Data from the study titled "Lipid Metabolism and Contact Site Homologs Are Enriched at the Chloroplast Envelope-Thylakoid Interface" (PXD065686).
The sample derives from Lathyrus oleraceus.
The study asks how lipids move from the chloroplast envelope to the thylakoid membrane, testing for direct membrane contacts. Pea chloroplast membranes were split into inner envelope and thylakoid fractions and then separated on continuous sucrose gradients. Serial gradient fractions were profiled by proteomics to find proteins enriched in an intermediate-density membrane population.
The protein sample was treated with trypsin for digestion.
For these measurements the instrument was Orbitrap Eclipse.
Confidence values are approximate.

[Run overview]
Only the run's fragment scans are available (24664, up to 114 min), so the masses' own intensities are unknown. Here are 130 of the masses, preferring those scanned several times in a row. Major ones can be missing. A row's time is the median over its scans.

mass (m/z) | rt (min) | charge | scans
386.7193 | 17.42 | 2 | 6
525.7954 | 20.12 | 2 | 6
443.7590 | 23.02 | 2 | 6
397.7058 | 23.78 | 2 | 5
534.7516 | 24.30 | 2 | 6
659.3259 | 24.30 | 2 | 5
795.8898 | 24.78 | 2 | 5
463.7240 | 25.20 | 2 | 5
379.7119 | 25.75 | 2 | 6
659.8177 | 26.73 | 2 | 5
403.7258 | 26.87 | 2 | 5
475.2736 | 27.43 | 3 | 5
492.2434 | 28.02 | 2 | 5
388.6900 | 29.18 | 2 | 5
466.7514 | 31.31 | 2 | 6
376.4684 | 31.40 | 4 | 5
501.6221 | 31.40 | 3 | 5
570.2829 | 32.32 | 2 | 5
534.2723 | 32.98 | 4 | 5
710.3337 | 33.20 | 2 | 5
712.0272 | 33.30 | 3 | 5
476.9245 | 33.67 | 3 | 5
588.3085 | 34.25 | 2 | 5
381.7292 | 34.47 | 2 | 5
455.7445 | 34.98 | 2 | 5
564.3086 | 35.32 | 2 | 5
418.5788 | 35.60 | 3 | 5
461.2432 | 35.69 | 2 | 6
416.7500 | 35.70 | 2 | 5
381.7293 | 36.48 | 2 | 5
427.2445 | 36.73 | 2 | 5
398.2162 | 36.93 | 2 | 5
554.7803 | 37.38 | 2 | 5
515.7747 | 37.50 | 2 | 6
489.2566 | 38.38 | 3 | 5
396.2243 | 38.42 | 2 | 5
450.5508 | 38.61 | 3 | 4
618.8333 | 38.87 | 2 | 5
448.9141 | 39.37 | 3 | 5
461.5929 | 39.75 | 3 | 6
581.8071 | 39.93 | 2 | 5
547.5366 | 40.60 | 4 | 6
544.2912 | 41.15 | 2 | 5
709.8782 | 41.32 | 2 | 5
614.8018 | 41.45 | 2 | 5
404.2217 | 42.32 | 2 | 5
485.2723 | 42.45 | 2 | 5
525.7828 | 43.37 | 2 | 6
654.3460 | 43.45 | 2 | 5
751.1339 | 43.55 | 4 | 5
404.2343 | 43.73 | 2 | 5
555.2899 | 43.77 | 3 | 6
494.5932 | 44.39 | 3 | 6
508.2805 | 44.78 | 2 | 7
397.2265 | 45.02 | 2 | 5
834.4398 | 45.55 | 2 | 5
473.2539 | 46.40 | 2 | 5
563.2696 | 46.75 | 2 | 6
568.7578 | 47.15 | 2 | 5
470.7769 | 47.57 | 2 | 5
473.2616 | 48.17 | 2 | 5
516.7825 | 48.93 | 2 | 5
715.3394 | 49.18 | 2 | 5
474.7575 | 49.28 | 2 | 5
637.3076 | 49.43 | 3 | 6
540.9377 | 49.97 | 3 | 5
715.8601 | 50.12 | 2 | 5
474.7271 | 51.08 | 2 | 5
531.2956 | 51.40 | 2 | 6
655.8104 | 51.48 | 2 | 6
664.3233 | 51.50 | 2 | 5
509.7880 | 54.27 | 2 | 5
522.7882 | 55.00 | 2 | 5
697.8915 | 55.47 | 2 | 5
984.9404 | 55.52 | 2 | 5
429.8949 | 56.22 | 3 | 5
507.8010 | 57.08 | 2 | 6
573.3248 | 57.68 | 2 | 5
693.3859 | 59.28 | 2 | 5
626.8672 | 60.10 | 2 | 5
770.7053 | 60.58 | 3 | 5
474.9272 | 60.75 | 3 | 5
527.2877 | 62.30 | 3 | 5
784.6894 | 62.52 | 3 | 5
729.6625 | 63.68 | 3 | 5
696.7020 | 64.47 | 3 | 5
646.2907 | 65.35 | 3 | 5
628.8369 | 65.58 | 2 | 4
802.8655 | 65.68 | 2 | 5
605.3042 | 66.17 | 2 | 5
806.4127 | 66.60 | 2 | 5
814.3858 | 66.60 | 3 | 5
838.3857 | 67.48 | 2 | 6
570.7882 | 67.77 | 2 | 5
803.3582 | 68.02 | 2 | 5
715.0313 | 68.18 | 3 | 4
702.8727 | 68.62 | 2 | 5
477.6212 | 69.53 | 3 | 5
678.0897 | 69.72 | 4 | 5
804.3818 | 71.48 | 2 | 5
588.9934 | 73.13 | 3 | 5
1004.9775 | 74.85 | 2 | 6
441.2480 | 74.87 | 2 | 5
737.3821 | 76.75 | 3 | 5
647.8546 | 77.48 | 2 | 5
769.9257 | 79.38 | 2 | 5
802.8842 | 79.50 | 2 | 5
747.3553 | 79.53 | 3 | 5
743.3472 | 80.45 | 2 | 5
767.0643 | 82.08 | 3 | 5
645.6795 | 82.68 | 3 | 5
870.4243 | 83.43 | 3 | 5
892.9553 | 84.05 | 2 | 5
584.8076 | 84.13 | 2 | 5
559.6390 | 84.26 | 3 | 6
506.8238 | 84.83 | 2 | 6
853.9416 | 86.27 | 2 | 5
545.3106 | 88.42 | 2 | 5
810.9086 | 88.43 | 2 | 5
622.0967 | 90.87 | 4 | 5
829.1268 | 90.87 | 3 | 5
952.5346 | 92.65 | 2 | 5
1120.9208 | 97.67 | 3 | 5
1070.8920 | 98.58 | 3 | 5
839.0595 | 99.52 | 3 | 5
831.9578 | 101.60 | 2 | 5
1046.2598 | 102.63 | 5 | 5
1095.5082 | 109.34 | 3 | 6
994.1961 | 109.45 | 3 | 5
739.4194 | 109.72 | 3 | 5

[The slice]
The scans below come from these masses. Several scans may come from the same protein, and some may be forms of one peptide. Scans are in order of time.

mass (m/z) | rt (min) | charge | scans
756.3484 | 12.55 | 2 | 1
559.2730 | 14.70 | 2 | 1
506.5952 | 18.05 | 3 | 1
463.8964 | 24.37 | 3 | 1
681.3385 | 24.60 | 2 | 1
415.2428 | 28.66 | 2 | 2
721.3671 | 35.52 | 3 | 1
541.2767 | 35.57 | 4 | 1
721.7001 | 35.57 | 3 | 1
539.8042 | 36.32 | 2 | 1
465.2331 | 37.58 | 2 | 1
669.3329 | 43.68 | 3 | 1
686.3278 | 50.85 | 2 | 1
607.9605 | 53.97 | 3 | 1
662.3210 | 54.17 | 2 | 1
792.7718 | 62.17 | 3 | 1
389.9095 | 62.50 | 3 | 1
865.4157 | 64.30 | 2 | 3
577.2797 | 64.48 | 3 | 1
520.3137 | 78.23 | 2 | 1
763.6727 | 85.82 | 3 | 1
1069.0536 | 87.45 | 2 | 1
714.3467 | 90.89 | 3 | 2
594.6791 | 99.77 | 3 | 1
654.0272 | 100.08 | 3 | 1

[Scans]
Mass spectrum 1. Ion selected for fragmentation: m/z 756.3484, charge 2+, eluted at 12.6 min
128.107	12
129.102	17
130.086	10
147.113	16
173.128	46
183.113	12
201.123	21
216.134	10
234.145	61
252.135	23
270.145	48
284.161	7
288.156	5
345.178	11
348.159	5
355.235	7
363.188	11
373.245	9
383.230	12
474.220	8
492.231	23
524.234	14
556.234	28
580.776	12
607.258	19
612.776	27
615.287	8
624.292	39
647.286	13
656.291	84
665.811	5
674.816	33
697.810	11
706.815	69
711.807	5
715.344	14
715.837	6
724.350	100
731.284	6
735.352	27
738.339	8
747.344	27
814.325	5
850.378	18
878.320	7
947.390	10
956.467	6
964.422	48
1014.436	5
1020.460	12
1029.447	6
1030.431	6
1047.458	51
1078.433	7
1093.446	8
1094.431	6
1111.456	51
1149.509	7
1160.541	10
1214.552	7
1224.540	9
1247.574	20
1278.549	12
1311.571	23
What it could be:
1. VTSIM[+15.9949]NDKDEESK (99%)
Source protein: Elongation factor Tu, chloroplastic (tufA, O24310)
Fragment matches:
  147.113 y1 +K
  234.145 y2 +S
  363.188 y3 +E
  492.231 y4 +E
  607.258 y5 +D
  735.352 y6 +K
  850.378 y7 +D
  964.422 y8 +N
  1111.456 y9 +M[+15.9949]
  556.234 y9(2+)
  1224.540 y10 +I
  612.776 y10(2+)
  1311.571 y11 +S
  656.291 y11(2+)
  706.815 y12(2+) +T
  201.123 b2 +VT
  288.156 b3 +S
  1020.460 b9
  1149.509 b10 +E
  1278.549 b11 +E
  129.102 y1-H2O
  130.086 y1-NH3
  216.134 y2-H2O
  345.178 y3-H2O
  474.220 y4-H2O
  947.390 y8-NH3
  1047.458 y9-CH4SO
  1093.446 y9-H2O
  1094.431 y9-NH3
  524.234 y9-CH4SO(2+)
  1160.541 y10-CH4SO
  580.776 y10-CH4SO(2+)
  1247.574 y11-CH4SO
  624.292 y11-CH4SO(2+)
  647.286 y11-H2O(2+)
  674.816 y12-CH4SO(2+)
  697.810 y12-H2O(2+)
  183.113 b2-H2O
  270.145 b3-H2O
  383.230 b4-H2O
  956.467 b9-CH4SO
  1214.552 b11-CH4SO
  173.128 a2
  724.350 p-CH4SO(2+)
  747.344 p-H2O(2+)
  348.159 int. SIM[+15.9949]

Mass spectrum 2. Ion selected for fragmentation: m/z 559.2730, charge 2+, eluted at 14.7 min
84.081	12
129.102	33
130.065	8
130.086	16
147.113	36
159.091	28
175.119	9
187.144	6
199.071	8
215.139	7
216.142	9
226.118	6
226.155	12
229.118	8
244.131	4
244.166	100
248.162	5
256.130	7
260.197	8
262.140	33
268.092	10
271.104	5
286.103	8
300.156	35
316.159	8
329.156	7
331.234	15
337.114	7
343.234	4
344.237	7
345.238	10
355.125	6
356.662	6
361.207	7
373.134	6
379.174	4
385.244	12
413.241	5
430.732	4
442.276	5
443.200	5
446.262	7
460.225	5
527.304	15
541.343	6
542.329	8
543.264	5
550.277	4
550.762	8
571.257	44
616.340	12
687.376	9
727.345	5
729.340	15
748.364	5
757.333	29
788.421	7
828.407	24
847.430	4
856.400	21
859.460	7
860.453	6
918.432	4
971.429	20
What it could be:
1. RGDNQWVDK (99%)
Source protein: Elongation factor Tu, chloroplastic (tufA, O24310) (or a close relative)
Fragment matches:
  147.113 y1 +K
  262.140 y2 +D
  361.207 y3 +V
  329.156 b3 +RGD
  443.200 b4 +N
  571.257 b5 +Q
  757.333 b6 +W
  379.174 b6(2+)
  856.400 b7 +V
  971.429 b8 +D
  129.102 y1-H2O
  130.086 y1-NH3
  244.131 y2-H2O
  543.264 a5
  729.340 a6
  828.407 a7
  550.762 p-NH3(2+)
  84.081 immonium K-NH3
  159.091 immonium W

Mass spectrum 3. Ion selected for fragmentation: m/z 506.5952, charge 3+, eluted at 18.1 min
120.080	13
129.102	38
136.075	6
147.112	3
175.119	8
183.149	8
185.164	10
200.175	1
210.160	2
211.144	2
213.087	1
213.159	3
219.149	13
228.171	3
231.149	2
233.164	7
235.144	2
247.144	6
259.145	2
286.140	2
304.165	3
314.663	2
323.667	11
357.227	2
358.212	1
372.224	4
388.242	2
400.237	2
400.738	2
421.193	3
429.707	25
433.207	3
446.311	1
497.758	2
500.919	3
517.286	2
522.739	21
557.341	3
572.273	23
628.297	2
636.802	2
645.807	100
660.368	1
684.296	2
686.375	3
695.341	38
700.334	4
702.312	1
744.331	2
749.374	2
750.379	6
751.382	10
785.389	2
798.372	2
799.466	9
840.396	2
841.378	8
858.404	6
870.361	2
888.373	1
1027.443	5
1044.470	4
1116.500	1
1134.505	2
What it could be:
1. KVFVGEPDEEGRR (99%)
Source protein: Inactive ATP-dependent zinc metalloprotease FTSHI 3 (KIW84_011624, A0A9D5BFE7)
Fragment matches:
  175.119 y1 +R
  388.242 y3 +GR
  517.286 y4 +E
  259.145 y4(2+)
  323.667 y5(2+) +E
  858.404 y7 +PD
  429.707 y7(2+)
  1044.470 y9 +GE
  522.739 y9(2+)
  572.273 y10(2+) +V
  645.807 y11(2+) +F
  695.341 y12(2+) +V
  228.171 b2 +KV
  660.368 b6
  314.663 y5-H2O(2+)
  744.331 y6-NH3
  840.396 y7-H2O
  841.378 y7-NH3
  421.193 y7-NH3(2+)
  1027.443 y9-NH3
  636.802 y11-H2O(2+)
  210.160 b2-H2O
  211.144 b2-NH3
  357.227 b3-H2O
  358.212 b3-NH3
  200.175 a2
  500.919 p-NH3(3+)
  213.087 int. PD
  219.149 int. VF-CO
  247.144 int. VF
  286.140 int. VGE
  304.165 int. FVG
  433.207 int. FVGE
  684.296 int. PDEEGR
  120.080 immonium F

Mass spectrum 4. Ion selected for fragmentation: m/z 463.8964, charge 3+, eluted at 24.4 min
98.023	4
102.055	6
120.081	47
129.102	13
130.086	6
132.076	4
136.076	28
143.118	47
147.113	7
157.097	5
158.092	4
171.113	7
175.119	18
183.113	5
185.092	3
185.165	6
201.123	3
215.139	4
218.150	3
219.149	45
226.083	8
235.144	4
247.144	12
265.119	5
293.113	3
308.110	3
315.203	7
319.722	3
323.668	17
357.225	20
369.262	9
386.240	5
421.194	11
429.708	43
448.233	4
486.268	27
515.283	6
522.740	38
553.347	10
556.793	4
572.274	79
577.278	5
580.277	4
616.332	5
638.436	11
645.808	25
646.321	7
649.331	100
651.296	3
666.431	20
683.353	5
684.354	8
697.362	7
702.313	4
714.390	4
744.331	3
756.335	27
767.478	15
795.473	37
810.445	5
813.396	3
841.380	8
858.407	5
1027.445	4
Against scan 3, the neutral mass is about 128.10 Da lighter. Shared peaks include scan 3's y1, y5(2+), y7, y7(2+), y9(2+), y10(2+) and y11(2+).
What it could be:
1. VFVGEPDEEGRR (99%)
Source protein: Inactive ATP-dependent zinc metalloprotease FTSHI 3 (KIW84_011624, A0A9D5BFE7)
Fragment matches:
  175.119 y1 +R
  646.321 y5
  323.668 y5(2+)
  858.407 y7 +PD
  429.708 y7(2+)
  522.740 y9(2+) +GE
  572.274 y10(2+) +V
  645.808 y11(2+) +F
  247.144 b2 +VF
  158.092 y1-NH3
  744.331 y6-NH3
  841.380 y7-NH3
  421.194 y7-NH3(2+)
  1027.445 y9-NH3
  219.149 a2
  129.102 int. VG-CO
  157.097 int. VG
  102.055 immonium E
  120.081 immonium F

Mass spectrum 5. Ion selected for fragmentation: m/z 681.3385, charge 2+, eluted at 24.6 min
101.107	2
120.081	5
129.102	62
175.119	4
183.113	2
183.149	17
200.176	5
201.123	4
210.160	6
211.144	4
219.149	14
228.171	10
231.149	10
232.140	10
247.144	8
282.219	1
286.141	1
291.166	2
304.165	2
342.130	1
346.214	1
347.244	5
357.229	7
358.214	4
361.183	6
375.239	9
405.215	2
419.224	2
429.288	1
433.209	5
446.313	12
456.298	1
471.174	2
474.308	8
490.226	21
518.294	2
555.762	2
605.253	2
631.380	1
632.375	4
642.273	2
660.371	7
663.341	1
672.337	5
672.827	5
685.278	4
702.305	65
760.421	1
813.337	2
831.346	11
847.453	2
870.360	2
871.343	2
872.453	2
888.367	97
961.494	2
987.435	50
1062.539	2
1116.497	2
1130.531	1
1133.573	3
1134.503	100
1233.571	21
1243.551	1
Compared with scan 3, this peptide measures about 156.10 Da lighter. Recurring here: that scan's b2, b6 and y1. Moved by the same mass: that scan's y3 to 232.140 (y2 here), y4 to 361.183 (y3 here), y7 to 702.305 (y6 here), y9 to 888.367 (y8 here).
What it could be:
1. KVFVGEPDEEGR (99%)
Source protein: Inactive ATP-dependent zinc metalloprotease FTSHI 3 (KIW84_011624, A0A9D5BFE7)
Fragment matches:
  175.119 y1 +R
  232.140 y2 +G
  361.183 y3 +E
  490.226 y4 +E
  605.253 y5 +D
  702.305 y6 +P
  831.346 y7 +E
  888.367 y8 +G
  987.435 y9 +V
  1134.503 y10 +F
  1233.571 y11 +V
  228.171 b2 +KV
  375.239 b3 +F
  474.308 b4 +V
  660.371 b6 +GE
  872.453 b8 +PD
  1130.531 b10 +EE
  685.278 y6-NH3
  813.337 y7-H2O
  870.360 y8-H2O
  871.343 y8-NH3
  1116.497 y10-H2O
  210.160 b2-H2O
  211.144 b2-NH3
  357.229 b3-H2O
  358.214 b3-NH3
  456.298 b4-H2O
  101.107 a1
  200.176 a2
  347.244 a3
  446.313 a4
  632.375 a6
  672.337 p-H2O(2+)
  672.827 p-NH3(2+)
  219.149 int. VF-CO
  247.144 int. VF
  286.141 int. VGE
  304.165 int. FVG
  342.130 int. EPD
  346.214 int. VFV
  433.209 int. FVGE
  471.174 int. EPDE
  120.081 immonium F

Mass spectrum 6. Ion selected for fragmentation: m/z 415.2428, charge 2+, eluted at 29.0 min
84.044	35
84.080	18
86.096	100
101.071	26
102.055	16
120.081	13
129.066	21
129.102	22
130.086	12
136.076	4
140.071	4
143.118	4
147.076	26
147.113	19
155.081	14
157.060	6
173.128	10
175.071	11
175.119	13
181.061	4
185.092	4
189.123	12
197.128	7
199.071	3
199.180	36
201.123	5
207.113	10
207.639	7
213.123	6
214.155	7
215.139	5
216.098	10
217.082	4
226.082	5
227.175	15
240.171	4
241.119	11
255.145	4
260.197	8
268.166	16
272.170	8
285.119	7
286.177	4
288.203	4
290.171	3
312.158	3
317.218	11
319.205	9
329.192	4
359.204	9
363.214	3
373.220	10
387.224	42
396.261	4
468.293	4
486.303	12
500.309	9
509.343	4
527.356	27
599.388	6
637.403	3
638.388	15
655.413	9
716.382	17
What it could be:
1. SSQIPGLK (99%)
Source protein: Inactive ATP-dependent zinc metalloprotease FTSHI 3 (KIW84_011624, A0A9D5BFE7)
Fragment matches:
  147.113 y1 +K
  260.197 y2 +L
  317.218 y3 +G
  207.639 y4(2+) +P
  527.356 y5 +I
  655.413 y6 +Q
  175.071 b2 +SS
  129.102 y1-H2O
  130.086 y1-NH3
  396.261 y4-H2O
  638.388 y6-NH3
  363.214 y7-NH3(2+)
  157.060 b2-H2O
  285.119 b3-H2O
  147.076 a2
  268.166 int. IPG
  84.044 immonium Q-NH3
  84.080 immonium K-NH3
  86.096 immonium L/I
  101.071 immonium Q

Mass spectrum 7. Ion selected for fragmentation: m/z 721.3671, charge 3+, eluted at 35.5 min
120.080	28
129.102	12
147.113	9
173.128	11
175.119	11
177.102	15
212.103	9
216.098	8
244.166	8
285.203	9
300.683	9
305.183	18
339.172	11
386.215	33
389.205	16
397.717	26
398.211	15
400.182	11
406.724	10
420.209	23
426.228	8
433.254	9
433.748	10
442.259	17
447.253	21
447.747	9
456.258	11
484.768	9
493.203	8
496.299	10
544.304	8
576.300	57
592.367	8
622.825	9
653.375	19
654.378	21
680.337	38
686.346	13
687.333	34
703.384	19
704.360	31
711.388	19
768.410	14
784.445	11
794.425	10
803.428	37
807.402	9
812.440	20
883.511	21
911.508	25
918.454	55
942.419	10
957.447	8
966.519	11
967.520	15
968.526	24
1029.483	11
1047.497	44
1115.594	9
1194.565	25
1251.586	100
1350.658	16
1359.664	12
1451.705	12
What it could be:
1. RKPNSQTVGFEDVQGVDSAK (99%)
Source protein: Inactive ATP-dependent zinc metalloprotease FTSHI 3 (KIW84_011624, A0A9D5BFE7)
Fragment matches:
  147.113 y1 +K
  305.183 y3 +SA
  420.209 y4 +D
  576.300 y6 +GV
  704.360 y7 +Q
  803.428 y8 +V
  918.454 y9 +D
  1047.497 y10 +E
  1194.565 y11 +F
  1251.586 y12 +G
  1350.658 y13 +V
  1451.705 y14 +T
  285.203 b2 +RK
  496.299 b4 +PN
  711.388 b6 +SQ
  812.440 b7 +T
  406.724 b7(2+)
  911.508 b8 +V
  456.258 b8(2+)
  968.526 b9 +G
  484.768 b9(2+)
  1115.594 b10 +F
  622.825 b11(2+) +E
  1359.664 b12 +D
  680.337 b12(2+)
  129.102 y1-H2O
  686.346 y7-H2O
  687.333 y7-NH3
  1029.483 y10-H2O
  794.425 b7-H2O
  397.717 b7-H2O(2+)
  398.211 b7-NH3(2+)
  447.253 b8-H2O(2+)
  447.747 b8-NH3(2+)
  784.445 a7
  883.511 a8
  212.103 int. PN
  216.098 int. SQ
  400.182 int. DVQG
  120.080 immonium F

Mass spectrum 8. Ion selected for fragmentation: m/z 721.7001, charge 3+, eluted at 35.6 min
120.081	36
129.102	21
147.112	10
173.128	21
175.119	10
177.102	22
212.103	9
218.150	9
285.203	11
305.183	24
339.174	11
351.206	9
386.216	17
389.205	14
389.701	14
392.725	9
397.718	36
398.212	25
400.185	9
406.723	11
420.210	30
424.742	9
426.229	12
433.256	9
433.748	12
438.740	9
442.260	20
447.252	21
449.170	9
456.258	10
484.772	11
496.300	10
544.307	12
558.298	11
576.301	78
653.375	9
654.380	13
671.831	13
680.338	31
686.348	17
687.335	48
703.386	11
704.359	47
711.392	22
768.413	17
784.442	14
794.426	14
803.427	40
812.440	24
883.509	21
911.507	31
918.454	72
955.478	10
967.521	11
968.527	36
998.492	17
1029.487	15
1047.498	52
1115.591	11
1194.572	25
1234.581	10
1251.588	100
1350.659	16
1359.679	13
What it could be:
1. RKPNSQTVGFEDVQGVDSAK as its M+1 isotope (99%)
Source protein: Inactive ATP-dependent zinc metalloprotease FTSHI 3 (KIW84_011624, A0A9D5BFE7)
Fragment matches:
  147.112 y1 +K
  218.150 y2 +A
  305.183 y3 +S
  420.210 y4 +D
  576.301 y6 +GV
  704.359 y7 +Q
  803.427 y8 +V
  918.454 y9 +D
  1047.498 y10 +E
  1194.572 y11 +F
  1251.588 y12 +G
  1350.659 y13 +V
  285.203 b2 +RK
  496.300 b4 +PN
  711.392 b6 +SQ
  812.440 b7 +T
  406.723 b7(2+)
  911.507 b8 +V
  456.258 b8(2+)
  968.527 b9 +G
  484.772 b9(2+)
  1115.591 b10 +F
  558.298 b10(2+)
  1359.679 b12 +ED
  680.338 b12(2+)
  129.102 y1-H2O
  686.348 y7-H2O
  687.335 y7-NH3
  1029.487 y10-H2O
  794.426 b7-H2O
  397.718 b7-H2O(2+)
  398.212 b7-NH3(2+)
  447.252 b8-H2O(2+)
  671.831 b12-NH3(2+)
  784.442 a7
  883.509 a8
  212.103 int. PN
  400.185 int. DVQG
  449.170 int. GFED
  120.081 immonium F

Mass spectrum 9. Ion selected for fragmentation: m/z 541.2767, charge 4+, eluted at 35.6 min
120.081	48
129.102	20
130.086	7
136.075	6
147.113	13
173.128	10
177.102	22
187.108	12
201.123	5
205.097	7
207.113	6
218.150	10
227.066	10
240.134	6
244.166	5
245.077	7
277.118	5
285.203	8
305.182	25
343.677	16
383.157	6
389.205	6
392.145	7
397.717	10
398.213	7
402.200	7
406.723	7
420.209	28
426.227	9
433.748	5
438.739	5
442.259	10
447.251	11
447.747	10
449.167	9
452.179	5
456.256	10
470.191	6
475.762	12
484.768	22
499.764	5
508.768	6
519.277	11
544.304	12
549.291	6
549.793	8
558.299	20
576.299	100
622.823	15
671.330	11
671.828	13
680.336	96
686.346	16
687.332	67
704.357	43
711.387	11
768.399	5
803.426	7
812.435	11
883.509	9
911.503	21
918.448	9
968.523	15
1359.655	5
Same neutral mass as scan 7, in a different charge state and at about the same time. Recurring here: that scan's b12(2+), y1, y3, y4, y6, y7, y8 and y9.
What it could be:
1. RKPNSQTVGFEDVQGVDSAK (99%)
Source protein: Inactive ATP-dependent zinc metalloprotease FTSHI 3 (KIW84_011624, A0A9D5BFE7)
Fragment matches:
  147.113 y1 +K
  218.150 y2 +A
  305.182 y3 +S
  420.209 y4 +D
  519.277 y5 +V
  576.299 y6 +G
  704.357 y7 +Q
  803.426 y8 +V
  918.448 y9 +D
  285.203 b2 +RK
  711.387 b6
  812.435 b7 +T
  406.723 b7(2+)
  911.503 b8 +V
  456.256 b8(2+)
  968.523 b9 +G
  484.768 b9(2+)
  558.299 b10(2+) +F
  622.823 b11(2+) +E
  1359.655 b12 +D
  680.336 b12(2+)
  129.102 y1-H2O
  130.086 y1-NH3
  201.123 y2-NH3
  402.200 y4-H2O
  686.346 y7-H2O
  687.332 y7-NH3
  343.677 y7-H2O(2+)
  397.717 b7-H2O(2+)
  398.213 b7-NH3(2+)
  447.251 b8-H2O(2+)
  447.747 b8-NH3(2+)
  475.762 b9-H2O(2+)
  549.291 b10-H2O(2+)
  549.793 b10-NH3(2+)
  671.330 b12-H2O(2+)
  671.828 b12-NH3(2+)
  883.509 a8
  177.102 int. GF-CO
  205.097 int. GF
  227.066 int. ED-H2O
  245.077 int. ED
  277.118 int. FE
  392.145 int. FED
  449.167 int. GFED
  120.081 immonium F

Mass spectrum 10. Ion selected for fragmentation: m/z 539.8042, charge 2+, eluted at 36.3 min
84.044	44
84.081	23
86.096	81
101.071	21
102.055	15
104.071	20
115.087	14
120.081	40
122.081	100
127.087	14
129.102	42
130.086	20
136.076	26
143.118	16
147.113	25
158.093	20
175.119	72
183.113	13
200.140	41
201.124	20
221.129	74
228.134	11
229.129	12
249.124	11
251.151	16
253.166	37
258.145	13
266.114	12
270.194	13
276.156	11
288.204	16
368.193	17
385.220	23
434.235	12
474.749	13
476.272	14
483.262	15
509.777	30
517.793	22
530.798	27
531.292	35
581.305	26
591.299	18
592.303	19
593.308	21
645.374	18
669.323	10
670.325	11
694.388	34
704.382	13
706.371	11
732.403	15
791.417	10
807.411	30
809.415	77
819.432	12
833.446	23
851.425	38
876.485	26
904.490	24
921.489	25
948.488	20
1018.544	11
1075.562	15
What it could be:
1. IRDLFSTAR (99%)
Source protein: Inactive ATP-dependent zinc metalloprotease FTSHI 3 (KIW84_011624, A0A9D5BFE7)
Fragment matches:
  175.119 y1 +R
  434.235 y4 +STA
  581.305 y5 +F
  694.388 y6 +L
  809.415 y7 +D
  483.262 y8(2+) +R
  270.194 b2 +IR
  385.220 b3 +D
  645.374 b5 +LF
  732.403 b6 +S
  833.446 b7 +T
  904.490 b8 +A
  158.093 y1-NH3
  229.129 y2-NH3
  948.488 y8-NH3
  474.749 y8-NH3(2+)
  253.166 b2-NH3
  368.193 b3-NH3
  530.798 p-H2O(2+)
  531.292 p-NH3(2+)
  86.096 immonium L/I
  120.081 immonium F
Likely interfering peptide: LHTTSEAGNLDSLEK, 3+, precursor 538.94. Ions: y1 147.113, b2 251.151, y2 276.156, y4 476.272, y5 591.299, b6 669.323, y6 704.382

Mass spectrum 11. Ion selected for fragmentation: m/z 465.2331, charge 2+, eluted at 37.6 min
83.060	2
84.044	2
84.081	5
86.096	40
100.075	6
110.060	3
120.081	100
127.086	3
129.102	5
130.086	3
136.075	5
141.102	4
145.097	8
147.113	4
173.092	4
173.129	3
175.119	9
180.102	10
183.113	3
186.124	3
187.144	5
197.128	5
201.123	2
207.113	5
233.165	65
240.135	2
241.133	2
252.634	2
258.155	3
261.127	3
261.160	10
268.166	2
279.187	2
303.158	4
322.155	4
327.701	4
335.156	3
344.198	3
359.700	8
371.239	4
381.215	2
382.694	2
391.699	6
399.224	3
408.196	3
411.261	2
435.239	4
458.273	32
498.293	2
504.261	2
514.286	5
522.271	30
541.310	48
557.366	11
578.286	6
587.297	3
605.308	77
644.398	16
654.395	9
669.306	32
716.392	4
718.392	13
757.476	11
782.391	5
What it could be:
1. FLM[+15.9949]SLM[+15.9949]R (99%)
Source protein: Inactive ATP-dependent zinc metalloprotease FTSHI 3 (KIW84_011624, A0A9D5BFE7)
Fragment matches:
  175.119 y1 +R
  322.155 y2 +M[+15.9949]
  435.239 y3 +L
  522.271 y4 +S
  669.306 y5 +M[+15.9949]
  335.156 y5(2+)
  782.391 y6 +L
  391.699 y6(2+)
  261.160 b2 +FL
  408.196 b3 +M[+15.9949]
  258.155 y2-CH4SO
  371.239 y3-CH4SO
  458.273 y4-CH4SO
  504.261 y4-H2O
  252.634 y4-H2O(2+)
  605.308 y5-CH4SO
  303.158 y5-CH4SO(2+)
  718.392 y6-CH4SO
  359.700 y6-CH4SO(2+)
  382.694 y6-H2O(2+)
  344.198 b3-CH4SO
  233.165 a2
  173.129 int. SL-CO
  183.113 int. SL-H2O
  201.123 int. SL
  261.127 int. LM[+15.9949]
  86.096 immonium L/I
  120.081 immonium F

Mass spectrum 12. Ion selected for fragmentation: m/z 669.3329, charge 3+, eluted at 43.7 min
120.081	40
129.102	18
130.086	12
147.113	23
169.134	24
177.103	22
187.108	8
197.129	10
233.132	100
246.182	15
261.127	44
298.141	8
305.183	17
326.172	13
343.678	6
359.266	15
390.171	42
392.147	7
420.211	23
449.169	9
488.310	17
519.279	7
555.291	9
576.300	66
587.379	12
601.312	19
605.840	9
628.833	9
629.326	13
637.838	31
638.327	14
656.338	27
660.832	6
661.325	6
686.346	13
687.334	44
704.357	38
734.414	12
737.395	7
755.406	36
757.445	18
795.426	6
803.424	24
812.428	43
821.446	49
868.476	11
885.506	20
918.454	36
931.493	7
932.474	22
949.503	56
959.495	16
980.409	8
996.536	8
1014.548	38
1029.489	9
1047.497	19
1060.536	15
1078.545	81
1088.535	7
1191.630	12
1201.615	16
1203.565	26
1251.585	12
Relative to scan 9, this peptide measures about 156.10 Da lighter. Recurring here: scan 9's y1, y3, y4, y5, y6, y7, y8 and y9. Moved by the same mass: that scan's b6 to 555.291 (b5 here), b7 to 656.338 (b6 here), b8 to 755.406 (b7 here), b9 to 812.428 (b8 here), b12 to 1203.565 (b11 here).
What it could be:
1. KPNSQTVGFEDVQGVDSAK (99%)
Source protein: Inactive ATP-dependent zinc metalloprotease FTSHI 3 (KIW84_011624, A0A9D5BFE7)
Fragment matches:
  147.113 y1 +K
  305.183 y3 +SA
  420.211 y4 +D
  519.279 y5 +V
  576.300 y6 +G
  704.357 y7 +Q
  803.424 y8 +V
  918.454 y9 +D
  1047.497 y10 +E
  1251.585 y12 +GF
  555.291 b5
  656.338 b6 +T
  755.406 b7 +V
  812.428 b8 +G
  959.495 b9 +F
  1088.535 b10 +E
  1203.565 b11 +D
  129.102 y1-H2O
  130.086 y1-NH3
  686.346 y7-H2O
  687.334 y7-NH3
  343.678 y7-H2O(2+)
  1029.489 y10-H2O
  638.327 b6-H2O
  737.395 b7-H2O
  392.147 int. FED
  449.169 int. GFED
  120.081 immonium F
Likely interfering peptide: M[+15.9949]LEQSM[+15.9949]VELVK, 2+, precursor 669.84. Ions: y2 246.182, b2 261.127, y3 359.266, b3 390.171, y4 488.310, y5 587.379, y6 734.414, y7 821.446, y8 949.503, b8 980.409, y9 1078.545, y10 1191.630

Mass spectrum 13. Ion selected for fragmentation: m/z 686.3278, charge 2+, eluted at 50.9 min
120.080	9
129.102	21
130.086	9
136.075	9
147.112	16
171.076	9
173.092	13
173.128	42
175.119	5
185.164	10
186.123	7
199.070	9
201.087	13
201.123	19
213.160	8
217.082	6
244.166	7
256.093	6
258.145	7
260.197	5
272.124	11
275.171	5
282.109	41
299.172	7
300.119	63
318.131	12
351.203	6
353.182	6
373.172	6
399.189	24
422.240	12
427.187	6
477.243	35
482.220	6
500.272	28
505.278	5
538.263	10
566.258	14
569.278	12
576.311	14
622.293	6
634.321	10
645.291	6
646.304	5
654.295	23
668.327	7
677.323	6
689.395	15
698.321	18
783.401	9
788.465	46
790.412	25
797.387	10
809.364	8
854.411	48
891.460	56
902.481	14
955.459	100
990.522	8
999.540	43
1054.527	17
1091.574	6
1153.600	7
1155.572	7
What it could be:
1. N[+0.9840]TTVTGVEM[+15.9949]FQK (98%)
Source protein: Elongation factor Tu, chloroplastic (tufA, O24310)
Fragment matches:
  147.112 y1 +K
  275.171 y2 +Q
  422.240 y3 +F
  569.278 y4 +M[+15.9949]
  698.321 y5 +E
  797.387 y6 +V
  854.411 y7 +G
  955.459 y8 +T
  1054.527 y9 +V
  1155.572 y10 +T
  217.082 b2 +N[+0.9840]T
  318.131 b3 +T
  129.102 y1-H2O
  130.086 y1-NH3
  258.145 y2-NH3
  505.278 y4-CH4SO
  634.321 y5-CH4SO
  790.412 y7-CH4SO
  891.460 y8-CH4SO
  990.522 y9-CH4SO
  1091.574 y10-CH4SO
  199.070 b2-H2O
  300.119 b3-H2O
  399.189 b4-H2O
  677.323 p-H2O(2+)
  120.080 immonium F

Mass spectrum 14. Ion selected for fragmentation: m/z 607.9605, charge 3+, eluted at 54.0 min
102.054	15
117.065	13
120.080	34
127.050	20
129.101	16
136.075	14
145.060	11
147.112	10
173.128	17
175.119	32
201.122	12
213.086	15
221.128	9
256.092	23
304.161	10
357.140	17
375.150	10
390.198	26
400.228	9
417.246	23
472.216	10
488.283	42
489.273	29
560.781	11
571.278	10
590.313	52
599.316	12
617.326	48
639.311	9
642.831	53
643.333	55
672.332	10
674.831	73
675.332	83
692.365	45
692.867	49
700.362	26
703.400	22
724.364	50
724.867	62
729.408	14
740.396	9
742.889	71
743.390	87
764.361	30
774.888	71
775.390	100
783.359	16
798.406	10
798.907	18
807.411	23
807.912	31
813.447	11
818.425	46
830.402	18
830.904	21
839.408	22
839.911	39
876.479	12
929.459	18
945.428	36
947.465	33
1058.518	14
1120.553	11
What it could be:
1. GSETVAREDIM[+15.9949]EAIER (99%)
Source protein: Inactive ATP-dependent zinc metalloprotease FTSHI 3 (KIW84_011624, A0A9D5BFE7)
Fragment matches:
  175.119 y1 +R
  304.161 y2 +E
  417.246 y3 +I
  488.283 y4 +A
  617.326 y5 +E
  764.361 y6 +M[+15.9949]
  639.311 y10(2+)
  674.831 y11(2+) +A
  724.364 y12(2+) +V
  774.888 y13(2+) +T
  839.408 y14(2+) +E
  145.060 b2 +GS
  375.150 b4 +ET
  830.402 b8
  945.428 b9 +D
  1058.518 b10 +I
  599.316 y5-H2O
  700.362 y6-CH4SO
  813.447 y7-CH4SO
  642.831 y11-CH4SO(2+)
  692.365 y12-CH4SO(2+)
  742.889 y13-CH4SO(2+)
  807.411 y14-CH4SO(2+)
  830.904 y14-NH3(2+)
  127.050 b2-H2O
  256.092 b3-H2O
  357.140 b4-H2O
  117.065 a2
  472.216 int. ARED
  102.054 immonium E
  643.333 y11-CH4SO(2+) 13C
  675.332 y11(2+) 13C
  692.867 y12-CH4SO(2+) 13C
  724.867 y12(2+) 13C
  743.390 y13-CH4SO(2+) 13C
  775.390 y13(2+) 13C
  807.912 y14-CH4SO(2+) 13C
  839.911 y14(2+) 13C
Likely interfering peptide: KKLEETFEDLTVNEK, 3+, precursor 608.32. Ions: y1 147.112, y3 390.198, y5 590.313, y6 703.400, y7 818.425, b7 876.479, y8 947.465, b9 1120.553

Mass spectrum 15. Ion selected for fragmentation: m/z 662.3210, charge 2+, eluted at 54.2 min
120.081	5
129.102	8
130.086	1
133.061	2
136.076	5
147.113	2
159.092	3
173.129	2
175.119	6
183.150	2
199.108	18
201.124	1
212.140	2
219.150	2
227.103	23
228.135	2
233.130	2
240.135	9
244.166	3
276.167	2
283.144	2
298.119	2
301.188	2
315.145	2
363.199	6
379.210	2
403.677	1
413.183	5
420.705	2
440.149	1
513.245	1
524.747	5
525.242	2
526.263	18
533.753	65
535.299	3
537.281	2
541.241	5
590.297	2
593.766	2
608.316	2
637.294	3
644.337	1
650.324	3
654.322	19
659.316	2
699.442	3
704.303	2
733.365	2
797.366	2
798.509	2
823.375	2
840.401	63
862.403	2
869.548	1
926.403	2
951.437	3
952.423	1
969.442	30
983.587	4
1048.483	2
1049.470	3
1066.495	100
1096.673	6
What it could be:
1. GSIPEWQYSTR (99%)
Source protein: Inactive ATP-dependent zinc metalloprotease FTSHI 3 (KIW84_011624, A0A9D5BFE7)
Fragment matches:
  175.119 y1 +R
  276.167 y2 +T
  363.199 y3 +S
  526.263 y4 +Y
  654.322 y5 +Q
  840.401 y6 +W
  420.705 y6(2+)
  969.442 y7 +E
  1066.495 y8 +P
  533.753 y8(2+)
  590.297 y9(2+) +I
  1048.483 b9
  637.294 y5-NH3
  823.375 y6-NH3
  951.437 y7-H2O
  952.423 y7-NH3
  1049.470 y8-NH3
  524.747 y8-H2O(2+)
  525.242 y8-NH3(2+)
  240.135 b3-H2O
  173.129 int. SI-CO
  199.108 int. PE-CO
  201.124 int. SI
  227.103 int. PE
  315.145 int. WQ
  413.183 int. PEW
  541.241 int. PEWQ
  704.303 int. PEWQY
  136.076 immonium Y
  159.092 immonium W
Likely interfering peptide: KVINAVSVIVGPK, 2+, precursor 662.42. Ions: y1 147.113, y2 244.166, y3 301.188, y7 699.442, y8 798.509, y9 869.548, y10 983.587, y11 1096.673

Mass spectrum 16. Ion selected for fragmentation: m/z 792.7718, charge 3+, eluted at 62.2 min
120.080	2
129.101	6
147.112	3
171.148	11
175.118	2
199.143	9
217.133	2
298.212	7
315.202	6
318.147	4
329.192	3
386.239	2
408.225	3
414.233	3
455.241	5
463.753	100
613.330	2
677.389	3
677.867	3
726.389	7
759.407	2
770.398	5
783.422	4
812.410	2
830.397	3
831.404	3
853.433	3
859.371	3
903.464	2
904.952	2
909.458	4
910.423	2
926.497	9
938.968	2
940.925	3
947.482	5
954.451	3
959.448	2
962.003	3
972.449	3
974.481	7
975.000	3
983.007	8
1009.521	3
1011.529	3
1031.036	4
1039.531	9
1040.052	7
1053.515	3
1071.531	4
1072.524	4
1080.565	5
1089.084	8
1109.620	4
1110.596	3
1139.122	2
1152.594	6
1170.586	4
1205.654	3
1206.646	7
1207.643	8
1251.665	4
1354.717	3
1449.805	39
What it could be:
1. VVVIAATNRPEALDPALC[+57.0215]RPGR as its M+1 isotope (90%)
Source protein: Inactive ATP-dependent zinc metalloprotease FTSHI 3 (KIW84_011624, A0A9D5BFE7)
Fragment matches:
  175.118 y1 +R
  329.192 y3 +PG
  926.497 y8
  463.753 y8(2+)
  613.330 y11(2+) +ALD
  947.482 y17(2+)
  983.007 y18(2+) +A
  1089.084 y20(2+) +VI
  726.389 y20(3+)
  199.143 b2 +VV
  298.212 b3 +V
  1449.805 b14
  812.410 y7-NH3
  455.241 y8-NH3(2+)
  1207.643 y11-H2O
  903.464 y16-NH3(2+)
  938.968 y17-NH3(2+)
  974.481 y18-NH3(2+)
  1031.036 y19-NH3(2+)
  1080.565 y20-NH3(2+)
  171.148 a2

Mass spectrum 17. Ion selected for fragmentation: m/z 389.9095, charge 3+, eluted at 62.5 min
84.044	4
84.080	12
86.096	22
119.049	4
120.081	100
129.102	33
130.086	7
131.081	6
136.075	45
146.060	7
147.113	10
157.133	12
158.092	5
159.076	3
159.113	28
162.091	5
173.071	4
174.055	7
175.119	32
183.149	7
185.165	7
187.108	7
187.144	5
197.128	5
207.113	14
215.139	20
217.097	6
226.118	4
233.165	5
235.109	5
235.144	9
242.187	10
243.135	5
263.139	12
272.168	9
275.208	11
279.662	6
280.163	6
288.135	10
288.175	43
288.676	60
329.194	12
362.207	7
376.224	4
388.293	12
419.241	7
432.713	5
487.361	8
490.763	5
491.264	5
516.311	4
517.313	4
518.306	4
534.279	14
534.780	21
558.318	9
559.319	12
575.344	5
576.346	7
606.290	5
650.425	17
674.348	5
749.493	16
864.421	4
What it could be:
1. FSAIVYVLKK (99%)
Source protein: Elongation factor Tu, chloroplastic (tufA, O24310)
Fragment matches:
  147.113 y1 +K
  275.208 y2 +K
  388.293 y3 +L
  487.361 y4 +V
  650.425 y5 +Y
  749.493 y6 +V
  235.109 b2 +FS
  129.102 y1-H2O
  130.086 y1-NH3
  217.097 b2-H2O
  288.135 b3-H2O
  207.113 a2
  362.207 int. VYV
  376.224 int. IVY
  84.080 immonium K-NH3
  86.096 immonium L/I
  120.081 immonium F
  136.075 immonium Y

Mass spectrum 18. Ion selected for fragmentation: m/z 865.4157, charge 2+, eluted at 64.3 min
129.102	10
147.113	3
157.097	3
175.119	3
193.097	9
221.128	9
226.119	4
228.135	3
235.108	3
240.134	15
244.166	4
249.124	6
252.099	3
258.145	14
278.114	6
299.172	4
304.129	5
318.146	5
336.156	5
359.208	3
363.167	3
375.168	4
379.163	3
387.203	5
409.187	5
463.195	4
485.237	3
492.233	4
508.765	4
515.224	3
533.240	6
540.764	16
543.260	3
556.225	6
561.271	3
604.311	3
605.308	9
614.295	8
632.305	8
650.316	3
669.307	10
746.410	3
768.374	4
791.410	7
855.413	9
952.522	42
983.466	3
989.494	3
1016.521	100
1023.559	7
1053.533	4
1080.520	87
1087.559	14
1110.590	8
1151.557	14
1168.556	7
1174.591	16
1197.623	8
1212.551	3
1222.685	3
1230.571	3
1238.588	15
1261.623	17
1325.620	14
What it could be:
1. GVTFSSAPQSVLM[+15.9949]SM[+15.9949]R (99%)
Source protein: Inactive ATP-dependent zinc metalloprotease FTSHI 3 (KIW84_011624, A0A9D5BFE7)
Fragment matches:
  175.119 y1 +R
  409.187 y3 +SM[+15.9949]
  556.225 y4 +M[+15.9949]
  669.307 y5 +L
  768.374 y6 +V
  855.413 y7 +S
  983.466 y8 +Q
  492.233 y8(2+)
  1080.520 y9 +P
  540.764 y9(2+)
  1151.557 y10 +A
  1238.588 y11 +S
  1325.620 y12 +S
  157.097 b2 +GV
  258.145 b3 +T
  650.316 b7
  605.308 y5-CH4SO
  791.410 y7-CH4SO
  1016.521 y9-CH4SO
  508.765 y9-CH4SO(2+)
  1087.559 y10-CH4SO
  1174.591 y11-CH4SO
  1261.623 y12-CH4SO
  240.134 b3-H2O
  387.203 b4-H2O
  561.271 b6-H2O
  632.305 b7-H2O
  129.102 a2
  221.128 int. TF-CO
  226.119 int. PQ
  235.108 int. FS
  249.124 int. TF
  318.146 int. TFS-H2O
  336.156 int. TFS

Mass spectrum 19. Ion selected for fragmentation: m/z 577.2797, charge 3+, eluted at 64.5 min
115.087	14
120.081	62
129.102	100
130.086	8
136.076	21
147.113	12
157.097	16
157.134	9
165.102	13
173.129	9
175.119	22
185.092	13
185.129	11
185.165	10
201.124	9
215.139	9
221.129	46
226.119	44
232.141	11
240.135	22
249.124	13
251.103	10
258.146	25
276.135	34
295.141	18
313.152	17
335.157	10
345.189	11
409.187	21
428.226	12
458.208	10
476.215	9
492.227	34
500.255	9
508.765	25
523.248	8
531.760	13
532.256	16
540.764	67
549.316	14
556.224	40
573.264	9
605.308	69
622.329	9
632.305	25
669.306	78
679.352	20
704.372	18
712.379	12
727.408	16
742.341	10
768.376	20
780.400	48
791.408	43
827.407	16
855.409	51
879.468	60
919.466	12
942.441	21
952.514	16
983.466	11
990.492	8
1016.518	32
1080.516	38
Same neutral mass as scan 18, at another charge and at about the same time. The peaks in common include scan 18's y3, y4, y5, y6, y7, y8, y9 and y9(2+).
What it could be:
1. GVTFSSAPQSVLM[+15.9949]SM[+15.9949]R (99%)
Source protein: Inactive ATP-dependent zinc metalloprotease FTSHI 3 (KIW84_011624, A0A9D5BFE7)
Fragment matches:
  175.119 y1 +R
  409.187 y3 +SM[+15.9949]
  556.224 y4 +M[+15.9949]
  669.306 y5 +L
  335.157 y5(2+)
  768.376 y6 +V
  855.409 y7 +S
  983.466 y8 +Q
  1080.516 y9 +P
  540.764 y9(2+)
  157.097 b2 +GV
  258.146 b3 +T
  345.189 y3-CH4SO
  492.227 y4-CH4SO
  605.308 y5-CH4SO
  704.372 y6-CH4SO
  791.408 y7-CH4SO
  919.466 y8-CH4SO
  1016.518 y9-CH4SO
  508.765 y9-CH4SO(2+)
  531.760 y9-H2O(2+)
  240.135 b3-H2O
  632.305 b7-H2O
  129.102 a2
  173.129 int. VT-CO
  201.124 int. VT
  221.129 int. TF-CO
  226.119 int. PQ
  249.124 int. TF
  295.141 int. PQS-H2O
  313.152 int. PQS
  120.081 immonium F
  532.256 y9-H2O(2+) 13C

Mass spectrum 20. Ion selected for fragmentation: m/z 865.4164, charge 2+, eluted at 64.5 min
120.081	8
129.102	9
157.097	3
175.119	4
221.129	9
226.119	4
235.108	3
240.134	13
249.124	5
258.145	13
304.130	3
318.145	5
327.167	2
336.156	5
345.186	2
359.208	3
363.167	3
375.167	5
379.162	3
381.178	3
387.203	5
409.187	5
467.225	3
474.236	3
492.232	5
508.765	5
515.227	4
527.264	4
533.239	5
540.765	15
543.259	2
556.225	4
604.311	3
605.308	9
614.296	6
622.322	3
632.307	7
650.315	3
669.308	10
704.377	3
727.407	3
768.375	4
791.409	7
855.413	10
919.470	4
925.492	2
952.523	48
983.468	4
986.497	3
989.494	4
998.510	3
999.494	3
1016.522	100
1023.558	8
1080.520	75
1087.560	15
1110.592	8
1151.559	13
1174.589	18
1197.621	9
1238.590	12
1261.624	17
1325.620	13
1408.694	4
The same neutral mass as scan 19, in a different charge state and at about the same time. The peaks in common include that scan's y3, y4, y5, y6, y7, y8, y9 and y9(2+).
What it could be:
1. GVTFSSAPQSVLM[+15.9949]SM[+15.9949]R (99%)
Source protein: Inactive ATP-dependent zinc metalloprotease FTSHI 3 (KIW84_011624, A0A9D5BFE7)
Fragment matches:
  175.119 y1 +R
  409.187 y3 +SM[+15.9949]
  556.225 y4 +M[+15.9949]
  669.308 y5 +L
  768.375 y6 +V
  855.413 y7 +S
  983.468 y8 +Q
  492.232 y8(2+)
  1080.520 y9 +P
  540.765 y9(2+)
  1151.559 y10 +A
  1238.590 y11 +S
  1325.620 y12 +S
  157.097 b2 +GV
  258.145 b3 +T
  650.315 b7
  1408.694 b14
  345.186 y3-CH4SO
  605.308 y5-CH4SO
  704.377 y6-CH4SO
  791.409 y7-CH4SO
  919.470 y8-CH4SO
  1016.522 y9-CH4SO
  508.765 y9-CH4SO(2+)
  1087.560 y10-CH4SO
  1174.589 y11-CH4SO
  1261.624 y12-CH4SO
  240.134 b3-H2O
  387.203 b4-H2O
  474.236 b5-H2O
  632.307 b7-H2O
  129.102 a2
  622.322 a7
  221.129 int. TF-CO
  226.119 int. PQ
  235.108 int. FS
  249.124 int. TF
  318.145 int. TFS-H2O
  336.156 int. TFS
  120.081 immonium F

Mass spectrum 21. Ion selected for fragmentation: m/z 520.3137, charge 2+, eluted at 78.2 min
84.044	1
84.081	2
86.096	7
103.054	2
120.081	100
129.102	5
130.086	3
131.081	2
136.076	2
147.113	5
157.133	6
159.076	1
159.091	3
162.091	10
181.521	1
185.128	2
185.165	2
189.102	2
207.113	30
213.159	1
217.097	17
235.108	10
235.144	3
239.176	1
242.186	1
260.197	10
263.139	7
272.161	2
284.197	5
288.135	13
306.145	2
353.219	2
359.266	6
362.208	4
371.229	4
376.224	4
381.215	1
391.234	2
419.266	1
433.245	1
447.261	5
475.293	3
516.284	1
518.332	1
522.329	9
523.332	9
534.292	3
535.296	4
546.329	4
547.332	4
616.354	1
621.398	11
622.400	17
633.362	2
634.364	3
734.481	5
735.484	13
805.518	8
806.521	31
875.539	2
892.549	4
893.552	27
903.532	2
Relative to scan 17, this peptide measures about 128.09 Da lighter. Shared peaks include that scan's b2 and y1. Shifted by that mass: that scan's y3 to 260.197 (y2 here), y4 to 359.266 (y3 here), y5 to 522.329 (y4 here), y6 to 621.398 (y5 here).
What it could be:
1. FSAIVYVLK (99%)
Source protein: Elongation factor Tu, chloroplastic (tufA, O24310)
Fragment matches:
  147.113 y1 +K
  260.197 y2 +L
  359.266 y3 +V
  522.329 y4 +Y
  621.398 y5 +V
  734.481 y6 +I
  805.518 y7 +A
  892.549 y8 +S
  235.108 b2 +FS
  306.145 b3 +A
  129.102 y1-H2O
  130.086 y1-NH3
  242.186 y2-H2O
  217.097 b2-H2O
  288.135 b3-H2O
  207.113 a2
  131.081 int. SA-CO
  157.133 int. AI-CO
  159.076 int. SA
  185.128 int. AI
  185.165 int. IV-CO
  213.159 int. IV
  235.144 int. VY-CO
  263.139 int. VY
  272.161 int. SAI
  284.197 int. AIV
  362.208 int. VYV
  371.229 int. SAIV
  376.224 int. IVY
  447.261 int. AIVY
  475.293 int. IVYV
  84.081 immonium K-NH3
  86.096 immonium L/I
  120.081 immonium F
  136.076 immonium Y

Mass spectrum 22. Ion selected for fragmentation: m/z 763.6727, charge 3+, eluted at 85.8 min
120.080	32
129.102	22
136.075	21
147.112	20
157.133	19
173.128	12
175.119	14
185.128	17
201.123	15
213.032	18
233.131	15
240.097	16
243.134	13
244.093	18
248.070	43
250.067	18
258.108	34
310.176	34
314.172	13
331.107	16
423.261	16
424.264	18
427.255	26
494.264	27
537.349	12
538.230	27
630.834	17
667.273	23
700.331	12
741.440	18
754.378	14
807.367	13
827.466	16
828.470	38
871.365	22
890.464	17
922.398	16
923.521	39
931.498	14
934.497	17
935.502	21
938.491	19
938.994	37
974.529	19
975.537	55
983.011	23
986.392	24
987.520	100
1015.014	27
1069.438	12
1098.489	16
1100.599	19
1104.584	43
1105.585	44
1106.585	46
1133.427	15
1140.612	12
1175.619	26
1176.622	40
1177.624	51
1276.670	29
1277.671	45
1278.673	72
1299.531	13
What it could be:
1. DQTLNQLLTEM[+15.9949]DGFESEM[+15.9949]R (90%)
Source protein: Inactive ATP-dependent zinc metalloprotease FTSHI 3 (KIW84_011624, A0A9D5BFE7)
Fragment matches:
  175.119 y1 +R
  538.230 y4 +SEM[+15.9949]
  667.273 y5 +E
  871.365 y7 +GF
  986.392 y8 +D
  1133.427 y9 +M[+15.9949]
  244.093 b2 +DQ
  700.331 b6
  807.367 y7-CH4SO
  922.398 y8-CH4SO
  120.080 immonium F
Likely interfering peptide: IALELPPM[+15.9949]DAILSK, 2+, precursor 763.93. Ions: y1 147.112, b2 185.128, b4 427.255, y8 890.464, y9 987.520, y10 1100.599

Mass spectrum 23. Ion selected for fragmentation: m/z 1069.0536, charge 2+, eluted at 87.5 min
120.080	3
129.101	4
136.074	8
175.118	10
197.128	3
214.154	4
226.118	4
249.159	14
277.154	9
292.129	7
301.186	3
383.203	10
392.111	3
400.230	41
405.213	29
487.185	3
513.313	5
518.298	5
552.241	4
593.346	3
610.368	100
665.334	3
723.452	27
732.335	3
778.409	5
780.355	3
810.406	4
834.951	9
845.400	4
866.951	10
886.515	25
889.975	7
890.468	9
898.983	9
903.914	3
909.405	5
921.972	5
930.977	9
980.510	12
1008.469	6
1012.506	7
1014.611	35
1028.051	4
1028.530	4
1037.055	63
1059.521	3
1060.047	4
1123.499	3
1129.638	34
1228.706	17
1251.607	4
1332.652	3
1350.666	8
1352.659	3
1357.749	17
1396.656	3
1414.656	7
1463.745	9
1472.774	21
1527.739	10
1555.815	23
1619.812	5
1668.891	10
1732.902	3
What it could be:
1. IYQLM[+15.9949]DEVDKYIPIPQR (99%)
Source protein: Elongation factor Tu, chloroplastic (tufA, O24310)
Fragment matches:
  175.118 y1 +R
  400.230 y3 +PQ
  513.313 y4 +I
  610.368 y5 +P
  723.452 y6 +I
  886.515 y7 +Y
  1014.611 y8 +K
  1129.638 y9 +D
  1228.706 y10 +V
  1357.749 y11 +E
  1472.774 y12 +D
  1619.812 y13 +M[+15.9949]
  810.406 y13(2+)
  1732.902 y14 +L
  866.951 y14(2+)
  930.977 y15(2+) +Q
  1012.506 y16(2+) +Y
  277.154 b2 +IY
  405.213 b3 +Q
  518.298 b4 +L
  665.334 b5 +M[+15.9949]
  780.355 b6 +D
  909.405 b7 +E
  1008.469 b8 +V
  1123.499 b9 +D
  1414.656 b11 +KY
  1527.739 b12 +I
  383.203 y3-NH3
  593.346 y5-NH3
  1555.815 y13-CH4SO
  778.409 y13-CH4SO(2+)
  1668.891 y14-CH4SO
  834.951 y14-CH4SO(2+)
  898.983 y15-CH4SO(2+)
  921.972 y15-H2O(2+)
  980.510 y16-CH4SO(2+)
  845.400 b7-CH4SO
  1350.666 b11-CH4SO
  1396.656 b11-H2O
  1463.745 b12-CH4SO
  249.159 a2
  1037.055 p-CH4SO(2+)
  1060.047 p-H2O(2+)
  226.118 int. PQ
  292.129 int. YQ
  392.111 int. M[+15.9949]DE
  136.074 immonium Y

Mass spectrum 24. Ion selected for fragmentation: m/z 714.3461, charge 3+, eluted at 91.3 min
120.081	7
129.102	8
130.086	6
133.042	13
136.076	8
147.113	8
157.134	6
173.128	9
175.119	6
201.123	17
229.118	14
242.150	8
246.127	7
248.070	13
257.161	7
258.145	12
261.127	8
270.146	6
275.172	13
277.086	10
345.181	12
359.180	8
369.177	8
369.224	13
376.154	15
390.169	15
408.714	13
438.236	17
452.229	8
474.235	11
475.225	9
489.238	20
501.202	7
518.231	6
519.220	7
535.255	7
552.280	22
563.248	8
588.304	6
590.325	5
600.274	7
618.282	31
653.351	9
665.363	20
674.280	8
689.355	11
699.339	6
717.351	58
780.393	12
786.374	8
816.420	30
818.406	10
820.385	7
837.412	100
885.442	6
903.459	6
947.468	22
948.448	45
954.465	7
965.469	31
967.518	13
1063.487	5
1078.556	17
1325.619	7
What it could be:
1. VELM[+15.9949]EVVSC[+57.0215]LQGDINYQK (98%)
Source protein: Inactive ATP-dependent zinc metalloprotease FTSHI 3 (KIW84_011624, A0A9D5BFE7)
Fragment matches:
  147.113 y1 +K
  275.172 y2 +Q
  438.236 y3 +Y
  552.280 y4 +N
  665.363 y5 +I
  780.393 y6 +D
  837.412 y7 +G
  965.469 y8 +Q
  1078.556 y9 +L
  1325.619 y11 +SC[+57.0215]
  229.118 b2 +VE
  489.238 b4 +LM[+15.9949]
  618.282 b5 +E
  717.351 b6 +V
  816.420 b7 +V
  903.459 b8 +S
  1063.487 b9 +C[+57.0215]
  129.102 y1-H2O
  130.086 y1-NH3
  257.161 y2-H2O
  258.145 y2-NH3
  535.255 y4-NH3
  820.385 y7-NH3
  947.468 y8-H2O
  948.448 y8-NH3
  474.235 y8-H2O(2+)
  600.274 b5-H2O
  653.351 b6-CH4SO
  699.339 b6-H2O
  885.442 b8-H2O
  201.123 a2
  689.355 a6
  242.150 int. LQ
  248.070 int. SC[+57.0215]
  261.127 int. LM[+15.9949]
  277.086 int. M[+15.9949]E
  376.154 int. M[+15.9949]EV
  390.169 int. ELM[+15.9949]
  475.225 int. M[+15.9949]EVV
  133.042 immonium C(cam)
  136.076 immonium Y

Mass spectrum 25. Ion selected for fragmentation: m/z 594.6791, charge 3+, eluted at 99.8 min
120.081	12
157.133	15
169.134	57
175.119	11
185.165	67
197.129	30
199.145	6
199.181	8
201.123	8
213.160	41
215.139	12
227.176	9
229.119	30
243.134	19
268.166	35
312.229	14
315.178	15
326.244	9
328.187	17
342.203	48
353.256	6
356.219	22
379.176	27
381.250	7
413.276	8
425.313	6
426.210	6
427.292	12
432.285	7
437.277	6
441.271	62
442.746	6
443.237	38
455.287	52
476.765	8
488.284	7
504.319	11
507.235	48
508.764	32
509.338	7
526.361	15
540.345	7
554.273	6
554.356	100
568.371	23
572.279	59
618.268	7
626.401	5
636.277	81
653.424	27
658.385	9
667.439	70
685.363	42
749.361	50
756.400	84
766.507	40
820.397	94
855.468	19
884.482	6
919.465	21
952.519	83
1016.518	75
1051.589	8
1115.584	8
What it could be:
1. IVVELIVPVAIEQGM[+15.9949]R (99%)
Source protein: Elongation factor Tu, chloroplastic (tufA, O24310)
Fragment matches:
  175.119 y1 +R
  379.176 y3 +GM[+15.9949]
  507.235 y4 +Q
  636.277 y5 +E
  749.361 y6 +I
  820.397 y7 +A
  919.465 y8 +V
  1016.518 y9 +P
  508.764 y9(2+)
  1115.584 y10 +V
  213.160 b2 +IV
  312.229 b3 +V
  441.271 b4 +E
  554.356 b5 +L
  667.439 b6 +I
  766.507 b7 +V
  315.178 y3-CH4SO
  443.237 y4-CH4SO
  572.279 y5-CH4SO
  618.268 y5-H2O
  685.363 y6-CH4SO
  756.400 y7-CH4SO
  855.468 y8-CH4SO
  952.519 y9-CH4SO
  476.765 y9-CH4SO(2+)
  1051.589 y10-CH4SO
  185.165 a2
  413.276 a4
  526.361 a5
  169.134 int. VP-CO
  197.129 int. VP
  199.145 int. VV
  199.181 int. LI-CO
  201.123 int. VE-CO
  215.139 int. EL-CO
  227.176 int. LI
  229.119 int. VE
  243.134 int. EL
  268.166 int. PVA
  326.244 int. LIV
  328.187 int. VVE
  342.203 int. VEL
  356.219 int. ELI
  381.250 int. PVAI
  455.287 int. VELI

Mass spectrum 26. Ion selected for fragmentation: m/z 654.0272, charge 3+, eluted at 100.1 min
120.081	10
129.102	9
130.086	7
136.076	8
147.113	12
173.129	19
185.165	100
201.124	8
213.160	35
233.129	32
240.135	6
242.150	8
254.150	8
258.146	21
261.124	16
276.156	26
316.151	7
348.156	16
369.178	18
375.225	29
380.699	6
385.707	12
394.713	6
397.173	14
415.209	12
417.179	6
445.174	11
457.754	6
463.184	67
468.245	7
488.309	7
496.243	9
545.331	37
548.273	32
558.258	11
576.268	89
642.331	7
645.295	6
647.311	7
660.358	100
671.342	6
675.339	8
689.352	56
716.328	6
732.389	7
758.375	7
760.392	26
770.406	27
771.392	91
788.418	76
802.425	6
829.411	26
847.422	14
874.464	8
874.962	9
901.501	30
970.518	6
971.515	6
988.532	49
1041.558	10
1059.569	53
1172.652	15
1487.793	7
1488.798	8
What it could be:
1. IVPYSDLIASLQN[+0.9840]GIVEK (99%)
Source protein: Inactive ATP-dependent zinc metalloprotease FTSHI 3 (KIW84_011624, A0A9D5BFE7)
Fragment matches:
  147.113 y1 +K
  276.156 y2 +E
  375.225 y3 +V
  488.309 y4 +I
  545.331 y5 +G
  660.358 y6 +N[+0.9840]
  394.713 y7(2+) +Q
  988.532 y9 +SL
  1487.793 y14
  874.464 y16(2+) +PY
  213.160 b2 +IV
  675.339 b6
  788.418 b7 +L
  901.501 b8 +I
  1059.569 b10 +AS
  1172.652 b11 +L
  129.102 y1-H2O
  130.086 y1-NH3
  258.146 y2-H2O
  771.392 y7-NH3
  385.707 y7-H2O(2+)
  970.518 y9-H2O
  971.515 y9-NH3
  770.406 b7-H2O
  1041.558 b10-H2O
  185.165 a2
  173.129 int. SL-CO
  201.124 int. SL
  233.129 int. PY-CO
  242.150 int. LQ
  261.124 int. PY
  316.151 int. SDL
  348.156 int. PYS
  463.184 int. PYSD
  576.268 int. PYSDL
  689.352 int. PYSDLI
  136.076 immonium Y
  874.962 y16(2+) 13C
  1488.798 y14 13C

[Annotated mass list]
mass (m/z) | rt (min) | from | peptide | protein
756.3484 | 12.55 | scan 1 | VTSIM[+15.9949]NDKDEESK | tufA
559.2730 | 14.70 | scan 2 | RGDNQWVDK | tufA (or a close relative)
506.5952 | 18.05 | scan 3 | KVFVGEPDEEGRR | Inactive ATP-dependent zinc metalloprotease FTSHI 3 (A0A9D5BFE7)
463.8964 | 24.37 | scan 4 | VFVGEPDEEGRR | Inactive ATP-dependent zinc metalloprotease FTSHI 3 (A0A9D5BFE7)
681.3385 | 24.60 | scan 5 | KVFVGEPDEEGR | Inactive ATP-dependent zinc metalloprotease FTSHI 3 (A0A9D5BFE7)
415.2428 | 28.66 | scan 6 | SSQIPGLK | Inactive ATP-dependent zinc metalloprotease FTSHI 3 (A0A9D5BFE7)
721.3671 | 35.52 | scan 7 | RKPNSQTVGFEDVQGVDSAK | Inactive ATP-dependent zinc metalloprotease FTSHI 3 (A0A9D5BFE7)
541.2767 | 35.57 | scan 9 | RKPNSQTVGFEDVQGVDSAK | Inactive ATP-dependent zinc metalloprotease FTSHI 3 (A0A9D5BFE7)
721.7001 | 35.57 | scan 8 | RKPNSQTVGFEDVQGVDSAK as its M+1 isotope | Inactive ATP-dependent zinc metalloprotease FTSHI 3 (A0A9D5BFE7)
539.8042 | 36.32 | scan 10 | IRDLFSTAR | Inactive ATP-dependent zinc metalloprotease FTSHI 3 (A0A9D5BFE7)
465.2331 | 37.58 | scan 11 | FLM[+15.9949]SLM[+15.9949]R | Inactive ATP-dependent zinc metalloprotease FTSHI 3 (A0A9D5BFE7)
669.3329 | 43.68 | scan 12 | KPNSQTVGFEDVQGVDSAK | Inactive ATP-dependent zinc metalloprotease FTSHI 3 (A0A9D5BFE7)
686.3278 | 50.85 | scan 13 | N[+0.9840]TTVTGVEM[+15.9949]FQK | tufA
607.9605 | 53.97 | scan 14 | GSETVAREDIM[+15.9949]EAIER | Inactive ATP-dependent zinc metalloprotease FTSHI 3 (A0A9D5BFE7)
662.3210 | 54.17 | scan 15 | GSIPEWQYSTR | Inactive ATP-dependent zinc metalloprotease FTSHI 3 (A0A9D5BFE7)
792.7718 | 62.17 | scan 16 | VVVIAATNRPEALDPALC[+57.0215]RPGR as its M+1 isotope | Inactive ATP-dependent zinc metalloprotease FTSHI 3 (A0A9D5BFE7)
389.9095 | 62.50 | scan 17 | FSAIVYVLKK | tufA
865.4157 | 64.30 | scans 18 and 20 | GVTFSSAPQSVLM[+15.9949]SM[+15.9949]R | Inactive ATP-dependent zinc metalloprotease FTSHI 3 (A0A9D5BFE7)
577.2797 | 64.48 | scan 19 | GVTFSSAPQSVLM[+15.9949]SM[+15.9949]R | Inactive ATP-dependent zinc metalloprotease FTSHI 3 (A0A9D5BFE7)
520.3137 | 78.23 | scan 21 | FSAIVYVLK | tufA
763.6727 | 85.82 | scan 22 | DQTLNQLLTEM[+15.9949]DGFESEM[+15.9949]R | Inactive ATP-dependent zinc metalloprotease FTSHI 3 (A0A9D5BFE7)
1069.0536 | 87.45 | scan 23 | IYQLM[+15.9949]DEVDKYIPIPQR | tufA
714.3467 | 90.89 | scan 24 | VELM[+15.9949]EVVSC[+57.0215]LQGDINYQK | Inactive ATP-dependent zinc metalloprotease FTSHI 3 (A0A9D5BFE7)
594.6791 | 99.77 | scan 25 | IVVELIVPVAIEQGM[+15.9949]R | tufA
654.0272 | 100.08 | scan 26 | IVPYSDLIASLQN[+0.9840]GIVEK | Inactive ATP-dependent zinc metalloprotease FTSHI 3 (A0A9D5BFE7)

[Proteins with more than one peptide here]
- Scans 1, 2, 13, 17, 21, 23 and 25: 7 peptides of Elongation factor Tu, chloroplastic (tufA, O24310). These scans cover residues 269-294, 342-353, 394-403, 431-443 and 453-468 of its 488 residues. 1 of the peptides could also come from a close relative.
- Scans 3, 4, 5, 6, 7, 8, 9, 10, 11, 12, 14, 15, 16, 18, 19, 20, 22, 24 and 26: 15 peptides of Inactive ATP-dependent zinc metalloprotease FTSHI 3 (KIW84_011624, A0A9D5BFE7). These scans cover residues 180-197, 251-258, 268-278, 286-292, 295-310, 344-381, 435-443, 471-511, 515-527 and 577-592 of its 643 residues.